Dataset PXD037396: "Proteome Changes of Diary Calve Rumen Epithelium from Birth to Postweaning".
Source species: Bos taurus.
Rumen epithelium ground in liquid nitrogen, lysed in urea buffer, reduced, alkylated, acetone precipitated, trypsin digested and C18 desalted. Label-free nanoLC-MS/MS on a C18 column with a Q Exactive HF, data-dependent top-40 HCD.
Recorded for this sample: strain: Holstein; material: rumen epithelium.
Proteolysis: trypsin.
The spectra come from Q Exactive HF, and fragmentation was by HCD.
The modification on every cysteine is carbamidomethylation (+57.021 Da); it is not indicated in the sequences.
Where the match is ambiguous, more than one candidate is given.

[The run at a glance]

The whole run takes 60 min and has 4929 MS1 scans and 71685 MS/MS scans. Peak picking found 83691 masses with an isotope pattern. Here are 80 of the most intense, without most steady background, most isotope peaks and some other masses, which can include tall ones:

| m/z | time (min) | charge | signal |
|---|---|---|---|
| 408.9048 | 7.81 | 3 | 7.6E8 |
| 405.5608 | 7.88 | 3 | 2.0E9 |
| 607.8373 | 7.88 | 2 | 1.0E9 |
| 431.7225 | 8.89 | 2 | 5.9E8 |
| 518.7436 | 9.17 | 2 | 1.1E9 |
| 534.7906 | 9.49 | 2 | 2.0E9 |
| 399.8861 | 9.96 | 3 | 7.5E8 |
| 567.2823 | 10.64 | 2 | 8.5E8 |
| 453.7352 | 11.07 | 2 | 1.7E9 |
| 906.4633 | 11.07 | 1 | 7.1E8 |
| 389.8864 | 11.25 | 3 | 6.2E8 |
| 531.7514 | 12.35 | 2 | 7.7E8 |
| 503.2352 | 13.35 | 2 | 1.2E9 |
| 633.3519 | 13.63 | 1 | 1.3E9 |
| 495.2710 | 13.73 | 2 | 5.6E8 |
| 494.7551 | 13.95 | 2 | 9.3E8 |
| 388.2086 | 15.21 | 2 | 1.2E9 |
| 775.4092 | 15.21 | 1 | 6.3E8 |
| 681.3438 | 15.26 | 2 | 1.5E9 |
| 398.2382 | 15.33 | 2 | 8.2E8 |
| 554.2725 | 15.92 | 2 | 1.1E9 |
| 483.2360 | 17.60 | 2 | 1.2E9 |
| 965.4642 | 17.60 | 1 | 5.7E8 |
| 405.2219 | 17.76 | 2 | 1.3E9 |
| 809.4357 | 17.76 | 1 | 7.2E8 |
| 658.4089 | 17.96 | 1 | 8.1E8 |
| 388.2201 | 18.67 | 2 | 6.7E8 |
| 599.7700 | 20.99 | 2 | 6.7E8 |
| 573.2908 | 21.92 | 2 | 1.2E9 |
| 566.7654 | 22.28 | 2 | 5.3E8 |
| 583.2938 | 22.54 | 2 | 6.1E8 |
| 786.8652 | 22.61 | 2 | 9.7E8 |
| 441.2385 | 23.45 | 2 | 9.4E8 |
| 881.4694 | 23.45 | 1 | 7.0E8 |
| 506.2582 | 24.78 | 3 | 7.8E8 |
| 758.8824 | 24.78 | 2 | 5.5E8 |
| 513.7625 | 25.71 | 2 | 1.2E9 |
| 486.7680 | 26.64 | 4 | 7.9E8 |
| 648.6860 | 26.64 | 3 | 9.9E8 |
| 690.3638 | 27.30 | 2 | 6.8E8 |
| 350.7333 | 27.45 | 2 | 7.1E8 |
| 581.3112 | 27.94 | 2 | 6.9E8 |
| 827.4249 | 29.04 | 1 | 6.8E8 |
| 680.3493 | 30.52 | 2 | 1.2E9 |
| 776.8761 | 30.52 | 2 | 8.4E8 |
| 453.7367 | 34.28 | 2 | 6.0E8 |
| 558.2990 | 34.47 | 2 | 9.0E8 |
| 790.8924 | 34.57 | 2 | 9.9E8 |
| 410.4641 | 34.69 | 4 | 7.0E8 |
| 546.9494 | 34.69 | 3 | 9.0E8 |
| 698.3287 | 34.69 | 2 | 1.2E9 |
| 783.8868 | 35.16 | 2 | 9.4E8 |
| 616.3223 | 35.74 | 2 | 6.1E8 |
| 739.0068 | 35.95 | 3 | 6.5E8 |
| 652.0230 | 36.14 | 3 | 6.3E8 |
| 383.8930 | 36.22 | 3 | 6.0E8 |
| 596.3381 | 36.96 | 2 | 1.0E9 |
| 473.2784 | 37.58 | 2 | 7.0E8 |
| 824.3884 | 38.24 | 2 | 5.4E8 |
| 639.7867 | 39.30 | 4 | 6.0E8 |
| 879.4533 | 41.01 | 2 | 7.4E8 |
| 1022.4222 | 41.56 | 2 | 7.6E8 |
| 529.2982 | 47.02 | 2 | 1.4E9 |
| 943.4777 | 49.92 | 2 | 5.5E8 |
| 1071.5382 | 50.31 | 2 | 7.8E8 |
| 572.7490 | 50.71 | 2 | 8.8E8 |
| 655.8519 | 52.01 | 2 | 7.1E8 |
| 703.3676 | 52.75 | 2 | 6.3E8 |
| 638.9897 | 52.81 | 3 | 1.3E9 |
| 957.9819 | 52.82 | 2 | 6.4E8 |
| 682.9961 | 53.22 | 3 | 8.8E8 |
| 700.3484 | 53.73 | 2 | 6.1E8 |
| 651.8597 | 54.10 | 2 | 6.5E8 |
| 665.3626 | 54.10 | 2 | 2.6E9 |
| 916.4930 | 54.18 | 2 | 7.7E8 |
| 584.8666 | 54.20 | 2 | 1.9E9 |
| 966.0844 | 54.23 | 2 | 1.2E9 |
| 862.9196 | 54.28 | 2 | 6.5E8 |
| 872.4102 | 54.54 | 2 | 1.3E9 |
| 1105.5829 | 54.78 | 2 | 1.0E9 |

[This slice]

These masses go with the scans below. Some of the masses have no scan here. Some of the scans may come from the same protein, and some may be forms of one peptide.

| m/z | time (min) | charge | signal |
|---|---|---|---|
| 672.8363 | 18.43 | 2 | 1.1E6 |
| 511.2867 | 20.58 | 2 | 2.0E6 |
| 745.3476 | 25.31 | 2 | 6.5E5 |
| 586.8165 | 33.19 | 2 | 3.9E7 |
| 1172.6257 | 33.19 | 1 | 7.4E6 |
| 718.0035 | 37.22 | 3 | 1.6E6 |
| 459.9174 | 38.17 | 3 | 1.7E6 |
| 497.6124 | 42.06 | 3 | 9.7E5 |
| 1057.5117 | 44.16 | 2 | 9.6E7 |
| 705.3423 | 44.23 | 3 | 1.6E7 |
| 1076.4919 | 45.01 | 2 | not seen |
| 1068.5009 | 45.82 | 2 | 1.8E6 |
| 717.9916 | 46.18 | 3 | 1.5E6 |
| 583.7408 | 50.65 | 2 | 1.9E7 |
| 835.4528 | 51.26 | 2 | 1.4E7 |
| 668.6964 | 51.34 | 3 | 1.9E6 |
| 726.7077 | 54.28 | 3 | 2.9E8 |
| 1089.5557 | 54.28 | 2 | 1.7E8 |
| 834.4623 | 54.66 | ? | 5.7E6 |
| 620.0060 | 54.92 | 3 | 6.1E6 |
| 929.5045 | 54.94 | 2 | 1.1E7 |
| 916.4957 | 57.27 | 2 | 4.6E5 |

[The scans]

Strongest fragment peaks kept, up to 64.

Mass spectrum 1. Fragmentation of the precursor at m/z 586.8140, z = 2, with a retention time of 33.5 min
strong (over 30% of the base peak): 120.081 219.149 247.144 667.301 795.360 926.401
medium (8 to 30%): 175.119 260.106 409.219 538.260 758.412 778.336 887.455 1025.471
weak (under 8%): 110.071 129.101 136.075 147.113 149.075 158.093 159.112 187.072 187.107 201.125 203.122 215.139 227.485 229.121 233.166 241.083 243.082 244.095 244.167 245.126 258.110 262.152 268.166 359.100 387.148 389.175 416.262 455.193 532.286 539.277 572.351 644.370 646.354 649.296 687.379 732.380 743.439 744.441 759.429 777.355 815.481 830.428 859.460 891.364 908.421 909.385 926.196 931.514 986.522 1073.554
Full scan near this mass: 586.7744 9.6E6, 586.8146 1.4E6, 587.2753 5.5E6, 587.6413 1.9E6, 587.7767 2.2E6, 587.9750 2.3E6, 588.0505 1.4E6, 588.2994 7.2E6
Fragment assignments: 175.12 is y1 +R, 572.35 is y5, 687.38 is y6 +D, 758.41 is y7 +A, 887.46 is y8 +E, 986.52 is y9 +V, 1073.55 is y10 +S, 187.11 is b2 +VS, 158.09 is y1-NH3, 268.17 is b3-H2O, 159.11 is a2
Match: VSVEADINGLR, probability 90%

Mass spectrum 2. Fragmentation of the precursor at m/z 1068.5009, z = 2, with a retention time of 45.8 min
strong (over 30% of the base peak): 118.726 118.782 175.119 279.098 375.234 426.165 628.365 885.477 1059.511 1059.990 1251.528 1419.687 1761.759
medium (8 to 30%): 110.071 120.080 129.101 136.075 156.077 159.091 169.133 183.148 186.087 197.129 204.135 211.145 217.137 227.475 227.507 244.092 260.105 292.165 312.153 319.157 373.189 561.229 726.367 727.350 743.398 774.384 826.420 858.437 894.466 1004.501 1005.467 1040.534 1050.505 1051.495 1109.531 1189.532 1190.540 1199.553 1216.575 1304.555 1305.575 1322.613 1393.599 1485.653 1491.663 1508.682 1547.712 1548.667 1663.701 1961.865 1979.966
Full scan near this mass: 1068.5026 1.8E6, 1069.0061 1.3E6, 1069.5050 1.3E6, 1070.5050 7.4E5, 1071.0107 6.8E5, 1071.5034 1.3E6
Fragment assignments: none
Match: no reliable match

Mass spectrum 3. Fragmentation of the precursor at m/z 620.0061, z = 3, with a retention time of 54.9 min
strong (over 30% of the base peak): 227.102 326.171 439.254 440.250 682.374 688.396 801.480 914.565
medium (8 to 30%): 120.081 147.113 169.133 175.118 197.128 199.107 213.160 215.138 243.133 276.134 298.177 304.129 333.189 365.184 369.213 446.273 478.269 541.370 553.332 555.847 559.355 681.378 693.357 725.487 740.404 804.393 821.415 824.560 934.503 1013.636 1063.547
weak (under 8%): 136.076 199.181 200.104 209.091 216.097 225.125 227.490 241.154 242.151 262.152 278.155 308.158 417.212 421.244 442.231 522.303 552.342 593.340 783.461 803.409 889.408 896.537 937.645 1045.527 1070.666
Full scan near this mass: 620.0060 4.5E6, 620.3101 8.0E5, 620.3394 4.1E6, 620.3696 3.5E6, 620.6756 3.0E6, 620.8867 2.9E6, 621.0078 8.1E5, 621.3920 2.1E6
Fragment assignments: 147.11 is y1 +K, 278.16 is y2 +M, 365.18 is y3 +S, 478.27 is y4 +L, 693.36 is y6 +SQ, 821.42 is y7 +Q, 934.50 is y8 +L, 1063.55 is y9 +E, 241.15 is b2 +[+26.0157]-TL, 369.21 is b3 +Q, 440.25 is b4 +A, 553.33 is b5 +L, 682.37 is b6 +E, 803.41 is y7-H2O, 804.39 is y7-NH3, 1045.53 is y9-H2O, 213.16 is a2, 442.23 is QALE internal
Match: [+26.0157]-TLQALEIELQSQLSMK, probability 90%

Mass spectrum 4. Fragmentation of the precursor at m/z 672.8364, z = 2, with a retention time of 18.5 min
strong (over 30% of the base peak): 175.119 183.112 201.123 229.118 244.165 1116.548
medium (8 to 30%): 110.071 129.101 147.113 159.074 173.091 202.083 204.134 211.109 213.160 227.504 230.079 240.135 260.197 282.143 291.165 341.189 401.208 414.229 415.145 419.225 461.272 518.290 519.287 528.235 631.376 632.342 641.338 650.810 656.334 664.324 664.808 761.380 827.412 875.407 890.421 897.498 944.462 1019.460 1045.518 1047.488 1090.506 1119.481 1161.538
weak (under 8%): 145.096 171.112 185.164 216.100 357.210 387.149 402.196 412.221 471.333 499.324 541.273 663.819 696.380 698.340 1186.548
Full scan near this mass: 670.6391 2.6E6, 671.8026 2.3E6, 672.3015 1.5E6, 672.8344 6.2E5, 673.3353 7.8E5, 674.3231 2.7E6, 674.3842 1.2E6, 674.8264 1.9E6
Fragment assignments: 147.11 is y1 +K, 204.13 is y2 +G, 291.17 is y3 +S, 419.23 is y4 +Q, 518.29 is y5 +V, 631.38 is y6 +L, 944.46 is y9 +N[-17.0265]SE, 1045.52 is y10 +T, 1116.55 is y11 +A, 229.12 is b2 +EV, 401.21 is b4 +AT, 129.10 is y1-H2O, 402.20 is y4-NH3, 211.11 is b2-H2O, 282.14 is b3-H2O, 201.12 is a2, 663.82 is prec-H2O²⁺, 664.32 is prec-NH3²⁺, 145.10 is AT-CO internal, 171.11 is VA internal, 173.09 is AT internal, 185.16 is LV-CO internal, 213.16 is LV internal, 415.15 is TN[-17.0265]SE internal
Match: EVATN[-17.0265]SELVQSGK, probability 70%

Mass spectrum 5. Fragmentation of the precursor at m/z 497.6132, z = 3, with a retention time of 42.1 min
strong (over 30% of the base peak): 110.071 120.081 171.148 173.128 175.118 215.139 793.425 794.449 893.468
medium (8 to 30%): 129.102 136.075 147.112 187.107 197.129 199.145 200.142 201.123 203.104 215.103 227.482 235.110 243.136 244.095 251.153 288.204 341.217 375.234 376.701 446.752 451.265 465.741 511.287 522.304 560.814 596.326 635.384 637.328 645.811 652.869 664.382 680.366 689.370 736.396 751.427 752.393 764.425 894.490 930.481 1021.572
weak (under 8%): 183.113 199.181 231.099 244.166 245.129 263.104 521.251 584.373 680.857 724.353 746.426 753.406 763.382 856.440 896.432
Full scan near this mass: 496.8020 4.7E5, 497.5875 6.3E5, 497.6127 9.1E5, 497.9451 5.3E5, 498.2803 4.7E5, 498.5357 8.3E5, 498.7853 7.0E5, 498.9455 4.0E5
Fragment assignments: 175.12 is y1 +R, 288.20 is y2 +L, 451.27 is y3 +Y, 522.30 is y4 +A, 635.38 is y5 +L, 764.43 is y6 +E, 893.47 is y7 +E, 1021.57 is y8 +K, 511.29 is y8²⁺, 689.37 is y11²⁺ +ENL, 243.14 is b2 +IE, 856.44 is b7, 746.43 is y6-H2O, 680.37 is y11-H2O²⁺, 680.86 is y11-NH3²⁺, 215.14 is a2, 136.08 is imm Y
Match: IENLKEELAYLR, probability 99%

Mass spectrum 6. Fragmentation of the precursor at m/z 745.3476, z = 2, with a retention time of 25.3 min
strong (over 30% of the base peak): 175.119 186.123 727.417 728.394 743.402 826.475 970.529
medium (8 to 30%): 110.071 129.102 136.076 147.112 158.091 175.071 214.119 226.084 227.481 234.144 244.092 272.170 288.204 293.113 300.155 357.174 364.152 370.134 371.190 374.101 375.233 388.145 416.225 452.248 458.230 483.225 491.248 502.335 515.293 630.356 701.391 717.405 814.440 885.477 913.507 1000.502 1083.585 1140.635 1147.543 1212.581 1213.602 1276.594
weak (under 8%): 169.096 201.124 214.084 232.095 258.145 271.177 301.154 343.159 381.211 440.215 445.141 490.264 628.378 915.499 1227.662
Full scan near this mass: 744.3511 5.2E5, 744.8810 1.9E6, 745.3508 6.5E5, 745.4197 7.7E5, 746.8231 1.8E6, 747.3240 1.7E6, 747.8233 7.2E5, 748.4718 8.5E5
Fragment assignments: 175.12 is y1 +R, 375.23 is y3 +LS, 490.26 is y4 +D, 743.40 is y7 +PGV, 814.44 is y8 +A, 885.48 is y9 +A, 1000.50 is y10 +D, 1147.54 is y11 +M[+15.9949], 1276.59 is y12 +E, 214.12 is b2 +NV, 343.16 is b3 +E, 158.09 is y1-NH3, 1212.58 is y12-CH4SO, 186.12 is a2
Match: NVEM[+15.9949]DAAPGVDLSR, probability 98%

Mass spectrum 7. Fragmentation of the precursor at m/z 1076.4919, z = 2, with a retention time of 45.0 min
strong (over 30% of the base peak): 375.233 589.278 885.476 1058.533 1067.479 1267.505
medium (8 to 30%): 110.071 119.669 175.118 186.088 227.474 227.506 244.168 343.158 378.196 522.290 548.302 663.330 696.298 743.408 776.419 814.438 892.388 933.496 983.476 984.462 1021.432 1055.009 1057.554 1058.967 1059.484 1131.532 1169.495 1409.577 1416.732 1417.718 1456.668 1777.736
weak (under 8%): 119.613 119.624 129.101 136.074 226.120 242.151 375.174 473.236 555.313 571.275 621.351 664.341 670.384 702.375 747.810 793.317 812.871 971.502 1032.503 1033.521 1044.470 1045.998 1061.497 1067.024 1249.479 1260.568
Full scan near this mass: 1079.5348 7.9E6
Fragment assignments: 175.12 is y1 +R, 375.23 is y3 +LS, 743.41 is y7, 814.44 is y8 +A, 885.48 is y9 +A, 1131.53 is y11 +MD, 1260.57 is y12 +E, 186.09 is b2 +GQ, 793.32 is b8, 892.39 is b9 +V, 1021.43 is b10 +E, 1267.51 is b12 +MD, 1409.58 is b14 +AA, 1777.74 is b18, 473.24 is y4-NH3, 983.48 is y10-NH3, 1456.67 is y14-NH3, 1249.48 is b12-H2O, 1067.48 is prec-H2O²⁺, 343.16 is NVE internal
Match: GQVGGEINVEMDAAPGVDLSR with a potassium ion in place of a proton (+37.956 Da); the site is not settled, probability 40%

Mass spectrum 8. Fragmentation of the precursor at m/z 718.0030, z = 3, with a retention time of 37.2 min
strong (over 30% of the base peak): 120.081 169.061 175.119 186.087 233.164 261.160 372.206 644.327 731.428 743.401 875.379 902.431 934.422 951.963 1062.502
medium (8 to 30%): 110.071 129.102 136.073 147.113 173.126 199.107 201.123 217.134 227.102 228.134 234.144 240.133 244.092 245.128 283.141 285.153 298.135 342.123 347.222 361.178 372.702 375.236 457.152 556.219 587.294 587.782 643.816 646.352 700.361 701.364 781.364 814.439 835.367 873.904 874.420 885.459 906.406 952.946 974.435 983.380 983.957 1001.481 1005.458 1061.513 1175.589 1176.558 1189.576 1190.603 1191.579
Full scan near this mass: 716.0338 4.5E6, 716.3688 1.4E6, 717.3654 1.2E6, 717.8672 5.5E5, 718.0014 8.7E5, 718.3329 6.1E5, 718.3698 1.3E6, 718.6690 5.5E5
Fragment assignments: 175.12 is y1 +R, 375.24 is y3 +LS, 646.35 is y6 +GVD, 743.40 is y7 +P, 372.21 is y7²⁺, 814.44 is y8 +A, 934.42 is y18²⁺, 983.96 is y19²⁺ +V, 186.09 is b2 +GQ, 285.15 is b3 +V, 1005.46 is b10, 245.13 is y2-NH3, 902.43 is y18-CH4SO²⁺, 951.96 is y19-CH4SO²⁺, 169.06 is b2-NH3, 240.13 is AAP internal
Match: GQVGGEINVEM[+15.9949]DAAPGVDLSR plus a sodium ion in place of a proton (+21.982 Da), site not determined, probability 40%

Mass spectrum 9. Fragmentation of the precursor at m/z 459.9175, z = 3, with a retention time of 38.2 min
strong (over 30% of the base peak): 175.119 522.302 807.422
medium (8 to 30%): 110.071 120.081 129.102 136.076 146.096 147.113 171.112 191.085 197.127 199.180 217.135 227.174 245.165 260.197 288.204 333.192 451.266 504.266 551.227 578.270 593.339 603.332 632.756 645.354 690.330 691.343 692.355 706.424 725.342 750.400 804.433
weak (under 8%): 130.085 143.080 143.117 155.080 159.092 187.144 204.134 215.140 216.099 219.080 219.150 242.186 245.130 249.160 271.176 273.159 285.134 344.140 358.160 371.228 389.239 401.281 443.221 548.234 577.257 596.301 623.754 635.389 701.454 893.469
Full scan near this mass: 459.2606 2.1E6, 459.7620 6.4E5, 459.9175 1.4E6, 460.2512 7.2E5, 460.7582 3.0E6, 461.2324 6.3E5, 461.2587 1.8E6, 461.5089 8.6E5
Against scan 5, the neutral mass is about 113.09 Da lighter. The peaks in common include that scan's y1, y2, y3, y4, y5 and y7.
Fragment assignments: 175.12 is y1 +R, 288.20 is y2 +L, 451.27 is y3 +Y, 522.30 is y4 +A, 635.39 is y5 +L, 893.47 is y7 +EE, 271.18 is y2-NH3, 596.30 is b5-H2O, 725.34 is b6-H2O, 216.10 is a2, 371.23 is LKE internal, 136.08 is imm Y
Match: ENLKEELAYLR, probability 99%

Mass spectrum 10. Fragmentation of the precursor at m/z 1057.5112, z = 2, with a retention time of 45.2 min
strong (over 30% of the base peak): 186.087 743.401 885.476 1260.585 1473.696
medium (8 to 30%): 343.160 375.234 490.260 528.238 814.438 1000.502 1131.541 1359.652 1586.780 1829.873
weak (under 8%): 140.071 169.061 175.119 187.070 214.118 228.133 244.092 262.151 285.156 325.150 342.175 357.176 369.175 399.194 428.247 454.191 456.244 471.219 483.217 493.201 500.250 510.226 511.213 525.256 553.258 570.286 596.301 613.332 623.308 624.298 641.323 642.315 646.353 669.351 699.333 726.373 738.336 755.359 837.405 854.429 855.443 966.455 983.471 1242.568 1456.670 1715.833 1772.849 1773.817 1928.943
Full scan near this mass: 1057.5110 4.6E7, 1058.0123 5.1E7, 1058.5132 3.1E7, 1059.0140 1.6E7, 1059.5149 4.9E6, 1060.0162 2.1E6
Against scan 6, this peptide measures about 624.33 Da heavier. Shared peaks include scan 6's y1, y3, y4, y7, y8, y9 and y10.
Fragment assignments: 175.12 is y1 +R, 262.15 is y2 +S, 375.23 is y3 +L, 490.26 is y4 +D, 646.35 is y6 +GV, 743.40 is y7 +P, 814.44 is y8 +A, 885.48 is y9 +A, 1000.50 is y10 +D, 1131.54 is y11 +M, 1260.59 is y12 +E, 1359.65 is y13 +V, 1473.70 is y14 +N, 1586.78 is y15 +I, 1715.83 is y16 +E, 1772.85 is y17 +G, 1829.87 is y18 +G, 1928.94 is y19 +V, 186.09 is b2 +GQ, 285.16 is b3 +V, 342.18 is b4 +G, 399.19 is b5 +G, 528.24 is b6 +E, 641.32 is b7 +I, 755.36 is b8 +N, 854.43 is b9 +V, 983.47 is b10 +E, 726.37 is y7-NH3, 1242.57 is y12-H2O, 1456.67 is y14-NH3, 169.06 is b2-NH3, 325.15 is b4-NH3, 510.23 is b6-H2O, 511.21 is b6-NH3, 623.31 is b7-H2O, 624.30 is b7-NH3, 738.34 is b8-NH3, 837.41 is b9-NH3, 966.46 is b10-NH3, 613.33 is a7, 187.07 is GE internal, 214.12 is NV internal, 228.13 is QV internal, 244.09 is GGE internal, 343.16 is NVE internal, 357.18 is EIN internal, 369.18 is PGVD internal, 456.24 is EINV internal
Match: GQVGGEINVEMDAAPGVDLSR, probability 99%

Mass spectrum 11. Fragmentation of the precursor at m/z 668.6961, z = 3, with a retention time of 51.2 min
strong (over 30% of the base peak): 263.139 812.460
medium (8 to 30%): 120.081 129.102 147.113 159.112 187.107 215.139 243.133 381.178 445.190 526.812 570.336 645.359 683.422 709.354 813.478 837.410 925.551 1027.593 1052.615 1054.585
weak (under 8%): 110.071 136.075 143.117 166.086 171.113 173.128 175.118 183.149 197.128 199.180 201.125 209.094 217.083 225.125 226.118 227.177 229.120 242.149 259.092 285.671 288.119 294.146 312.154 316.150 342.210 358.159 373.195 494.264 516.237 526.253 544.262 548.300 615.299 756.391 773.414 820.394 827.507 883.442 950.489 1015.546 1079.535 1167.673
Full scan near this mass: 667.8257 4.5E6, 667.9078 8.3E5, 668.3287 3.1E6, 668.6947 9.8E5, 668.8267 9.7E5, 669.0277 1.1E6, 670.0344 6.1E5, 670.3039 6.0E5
Fragment assignments: 147.11 is y1 +K, 294.15 is y2 +M[+15.9949], 381.18 is y3 +S, 494.26 is y4 +L, 709.35 is y6 +SQ, 837.41 is y7 +Q, 950.49 is y8 +L, 1079.54 is y9 +E, 570.34 is b5, 285.67 is b5²⁺, 683.42 is b6 +L, 342.21 is b6²⁺, 812.46 is b7 +E, 925.55 is b8 +I, 1054.59 is b9 +E, 1167.67 is b10 +L, 129.10 is y1-H2O, 645.36 is y6-CH4SO, 773.41 is y7-CH4SO, 820.39 is y7-NH3, 1015.55 is y9-CH4SO
Match: RTLQALEIELQSQLSM[+15.9949]K, probability 99%

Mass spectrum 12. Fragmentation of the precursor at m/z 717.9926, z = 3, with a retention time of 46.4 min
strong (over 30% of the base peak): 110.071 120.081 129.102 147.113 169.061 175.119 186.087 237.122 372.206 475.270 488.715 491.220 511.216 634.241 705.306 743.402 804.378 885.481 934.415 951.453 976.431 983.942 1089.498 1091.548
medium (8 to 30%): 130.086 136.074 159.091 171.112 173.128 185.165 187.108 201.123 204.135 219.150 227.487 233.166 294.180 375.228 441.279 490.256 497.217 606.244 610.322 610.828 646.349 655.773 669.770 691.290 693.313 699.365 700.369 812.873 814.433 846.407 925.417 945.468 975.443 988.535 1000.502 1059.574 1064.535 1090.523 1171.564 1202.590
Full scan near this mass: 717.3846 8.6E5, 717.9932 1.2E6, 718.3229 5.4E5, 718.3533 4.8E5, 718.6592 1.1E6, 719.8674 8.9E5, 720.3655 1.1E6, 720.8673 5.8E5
Compared with scan 10, this peptide measures about 37.95 Da heavier. The peaks in common include that scan's b2, y1, y4, y6, y7, y8, y9 and y10.
Fragment assignments: 175.12 is y1 +R, 490.26 is y4 +DLS, 646.35 is y6 +GV, 743.40 is y7 +P, 372.21 is y7²⁺, 814.43 is y8 +A, 885.48 is y9 +A, 1000.50 is y10 +D, 812.87 is y15²⁺, 934.42 is y18²⁺ +GGE, 983.94 is y19²⁺ +V, 186.09 is b2 +GQ, 237.12 is y4-NH3²⁺, 925.42 is y18-H2O²⁺, 169.06 is b2-NH3, 511.22 is b6-NH3
Match: GQVGGEINVEMDAAPGVDLSR with a calcium ion in place of two protons (+37.947 Da) (unlocalised), probability 90%

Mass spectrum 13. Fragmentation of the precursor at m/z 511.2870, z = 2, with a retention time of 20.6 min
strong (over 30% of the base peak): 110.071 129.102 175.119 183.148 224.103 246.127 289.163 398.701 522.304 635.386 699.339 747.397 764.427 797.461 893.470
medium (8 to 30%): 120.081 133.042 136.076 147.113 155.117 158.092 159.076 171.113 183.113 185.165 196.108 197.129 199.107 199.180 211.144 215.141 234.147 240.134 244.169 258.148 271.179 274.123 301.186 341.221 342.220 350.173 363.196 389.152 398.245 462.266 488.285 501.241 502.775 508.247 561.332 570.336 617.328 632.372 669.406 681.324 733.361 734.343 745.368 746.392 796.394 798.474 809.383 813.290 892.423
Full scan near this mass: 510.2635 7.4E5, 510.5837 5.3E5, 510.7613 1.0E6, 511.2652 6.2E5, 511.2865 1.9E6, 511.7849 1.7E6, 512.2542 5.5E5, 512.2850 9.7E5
Compared with scan 9, this peptide measures about 356.17 Da lighter. The peaks in common include scan 9's y1, y4, y5 and y7.
Fragment assignments: 175.12 is y1 +R, 522.30 is y4 +AYL, 635.39 is y5 +L, 764.43 is y6 +E, 893.47 is y7 +E, 258.15 is b2 +KE, 158.09 is y1-NH3, 271.18 is y2-NH3, 747.40 is y6-NH3, 240.13 is b2-H2O, 502.78 is prec-NH3²⁺, 136.08 is imm Y
Match: KEELAYLR, probability 99%

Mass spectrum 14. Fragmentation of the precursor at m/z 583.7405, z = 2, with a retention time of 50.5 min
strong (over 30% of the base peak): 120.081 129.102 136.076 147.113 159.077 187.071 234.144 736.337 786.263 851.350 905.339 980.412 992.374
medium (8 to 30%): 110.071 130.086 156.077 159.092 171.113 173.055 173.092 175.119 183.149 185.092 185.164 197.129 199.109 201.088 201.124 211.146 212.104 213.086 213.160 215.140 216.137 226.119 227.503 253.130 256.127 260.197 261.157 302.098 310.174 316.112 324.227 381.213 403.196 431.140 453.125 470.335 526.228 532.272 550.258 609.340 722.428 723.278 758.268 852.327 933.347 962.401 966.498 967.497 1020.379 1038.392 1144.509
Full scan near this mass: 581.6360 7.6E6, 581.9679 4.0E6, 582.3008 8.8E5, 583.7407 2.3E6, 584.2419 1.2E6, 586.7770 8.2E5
Fragment assignments: none
Match: none found

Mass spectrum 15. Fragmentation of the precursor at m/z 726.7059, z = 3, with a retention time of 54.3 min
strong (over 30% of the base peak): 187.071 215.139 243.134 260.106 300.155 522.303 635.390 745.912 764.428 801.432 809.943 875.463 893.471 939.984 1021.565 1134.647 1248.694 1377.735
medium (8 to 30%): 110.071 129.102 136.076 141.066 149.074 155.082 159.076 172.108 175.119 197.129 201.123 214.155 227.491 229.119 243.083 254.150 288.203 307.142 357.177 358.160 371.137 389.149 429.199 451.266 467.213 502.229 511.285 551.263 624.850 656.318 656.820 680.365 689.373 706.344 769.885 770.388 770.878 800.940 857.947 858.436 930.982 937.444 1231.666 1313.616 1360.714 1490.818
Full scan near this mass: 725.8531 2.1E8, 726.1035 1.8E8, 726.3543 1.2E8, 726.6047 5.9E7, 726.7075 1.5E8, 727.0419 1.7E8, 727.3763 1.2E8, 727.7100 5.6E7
Against scan 5, the neutral mass is about 687.28 Da heavier. The peaks in common include scan 5's y3, y4, y5, y6, y7, y8, y8²⁺ and y11²⁺.
Fragment assignments: 175.12 is y1 +R, 288.20 is y2 +L, 451.27 is y3 +Y, 522.30 is y4 +A, 635.39 is y5 +L, 764.43 is y6 +E, 893.47 is y7 +E, 1021.57 is y8 +K, 511.29 is y8²⁺, 1134.65 is y9 +L, 1248.69 is y10 +N, 624.85 is y10²⁺, 1377.74 is y11 +E, 689.37 is y11²⁺, 1490.82 is y12 +I, 745.91 is y12²⁺, 809.94 is y13²⁺ +Q, 875.46 is y14²⁺ +M, 939.98 is y15²⁺ +E, 187.07 is b2 +AD, 300.16 is b3 +L, 429.20 is b4 +E, 1231.67 is y10-NH3, 1360.71 is y11-NH3, 680.37 is y11-H2O²⁺, 800.94 is y13-H2O²⁺, 801.43 is y13-NH3²⁺, 930.98 is y15-H2O²⁺, 937.44 is b16-NH3²⁺, 159.08 is a2, 201.12 is DL-CO internal, 215.14 is LE-CO internal, 229.12 is DL internal, 243.13 is LE internal, 260.11 is MQ internal, 357.18 is IEN internal, 358.16 is DLE internal, 371.14 is EMQ-H2O internal, 389.15 is EMQ internal, 502.23 is LEMQ internal, 136.08 is imm Y
Match: ADLEMQIENLKEELAYLR, probability 99%

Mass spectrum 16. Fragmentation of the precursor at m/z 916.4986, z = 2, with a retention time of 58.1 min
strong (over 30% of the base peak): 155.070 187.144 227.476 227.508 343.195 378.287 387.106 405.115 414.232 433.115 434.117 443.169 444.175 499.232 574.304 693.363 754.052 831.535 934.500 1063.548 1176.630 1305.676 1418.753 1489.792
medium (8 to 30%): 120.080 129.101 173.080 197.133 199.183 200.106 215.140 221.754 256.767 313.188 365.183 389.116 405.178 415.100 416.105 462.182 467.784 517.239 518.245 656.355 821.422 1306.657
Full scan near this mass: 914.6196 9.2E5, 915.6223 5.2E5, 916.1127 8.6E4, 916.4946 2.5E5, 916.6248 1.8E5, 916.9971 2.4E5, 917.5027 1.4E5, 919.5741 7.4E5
Fragment assignments: 365.18 is y3 +AM[+15.9949]K, 693.36 is y6 +SQL, 821.42 is y7 +Q, 934.50 is y8 +L, 1063.55 is y9 +E, 1176.63 is y10 +I, 1305.68 is y11 +E, 1418.75 is y12 +L, 1489.79 is y13 +A, 215.14 is b2 +TL, 343.20 is b3 +Q, 414.23 is b4 +A, 656.36 is b6 +LE, 129.10 is y1-H2O, 187.14 is a2, 313.19 is LQA internal
Match: TLQALEIELQSQLAM[+15.9949]K, probability 75% or TLQALEIELQSQLSMK, probability 15%
More than one peptide fits the precursor and some of the fragments.

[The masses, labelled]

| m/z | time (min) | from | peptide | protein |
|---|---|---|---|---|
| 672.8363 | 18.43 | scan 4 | EVATN[-17.0265]SELVQSGK (uncertain) | KRT17 (or a close relative), if the peptide is right |
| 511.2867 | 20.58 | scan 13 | KEELAYLR | KRT17 (or a close relative) |
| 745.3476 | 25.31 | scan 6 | NVEM[+15.9949]DAAPGVDLSR | KRT17 (or a close relative) |
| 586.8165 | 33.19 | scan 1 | VSVEADINGLR | KRT17 (or a close relative) |
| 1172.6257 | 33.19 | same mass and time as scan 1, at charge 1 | VSVEADINGLR | KRT17 (or a close relative) |
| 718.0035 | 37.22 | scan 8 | GQVGGEINVEM[+15.9949]DAAPGVDLSR and a sodium ion in place of a proton (+21.982 Da), position not fixed by the fragments (only a guess) | KRT17 (or a close relative), if the peptide is right |
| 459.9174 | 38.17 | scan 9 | ENLKEELAYLR | KRT17 (or a close relative) |
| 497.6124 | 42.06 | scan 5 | IENLKEELAYLR | KRT17 (or a close relative) |
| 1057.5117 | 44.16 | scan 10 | GQVGGEINVEMDAAPGVDLSR | KRT17 (or a close relative) |
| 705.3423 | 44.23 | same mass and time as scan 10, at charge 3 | GQVGGEINVEMDAAPGVDLSR | KRT17 (or a close relative) |
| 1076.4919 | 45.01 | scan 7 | GQVGGEINVEMDAAPGVDLSR, carrying a potassium ion in place of a proton (+37.956 Da) at an undetermined site (only a guess) | KRT17 (or a close relative), if the peptide is right |
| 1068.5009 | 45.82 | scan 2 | no label | - |
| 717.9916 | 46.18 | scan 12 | GQVGGEINVEMDAAPGVDLSR plus a calcium ion in place of two protons (+37.947 Da), site not determined | KRT17 (or a close relative) |
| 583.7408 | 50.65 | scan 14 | no label | - |
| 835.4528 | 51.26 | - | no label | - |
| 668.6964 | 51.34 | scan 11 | RTLQALEIELQSQLSM[+15.9949]K | KRT17 (or a close relative) |
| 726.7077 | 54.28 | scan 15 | ADLEMQIENLKEELAYLR | KRT17 (or a close relative) |
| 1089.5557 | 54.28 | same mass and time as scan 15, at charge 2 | ADLEMQIENLKEELAYLR | KRT17 (or a close relative) |
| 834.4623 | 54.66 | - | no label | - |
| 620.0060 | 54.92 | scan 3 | [+26.0157]-TLQALEIELQSQLSMK | KRT17 (or a close relative) |
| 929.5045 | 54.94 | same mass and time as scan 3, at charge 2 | [+26.0157]-TLQALEIELQSQLSMK | KRT17 (or a close relative) |
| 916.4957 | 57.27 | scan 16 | TLQALEIELQSQLAM[+15.9949]K (uncertain) | - |

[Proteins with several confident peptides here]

- Scans 1, 3, 5, 6, 9, 10, 11, 12, 13 and 15: 9 peptides of Keratin, type I cytoskeletal 17 (KRT17, A1L595). These scans cover residues 189-199, 210-227, 239-259 and 313-329 of its 441 residues. Scans 4, 7 and 8 may belong here too.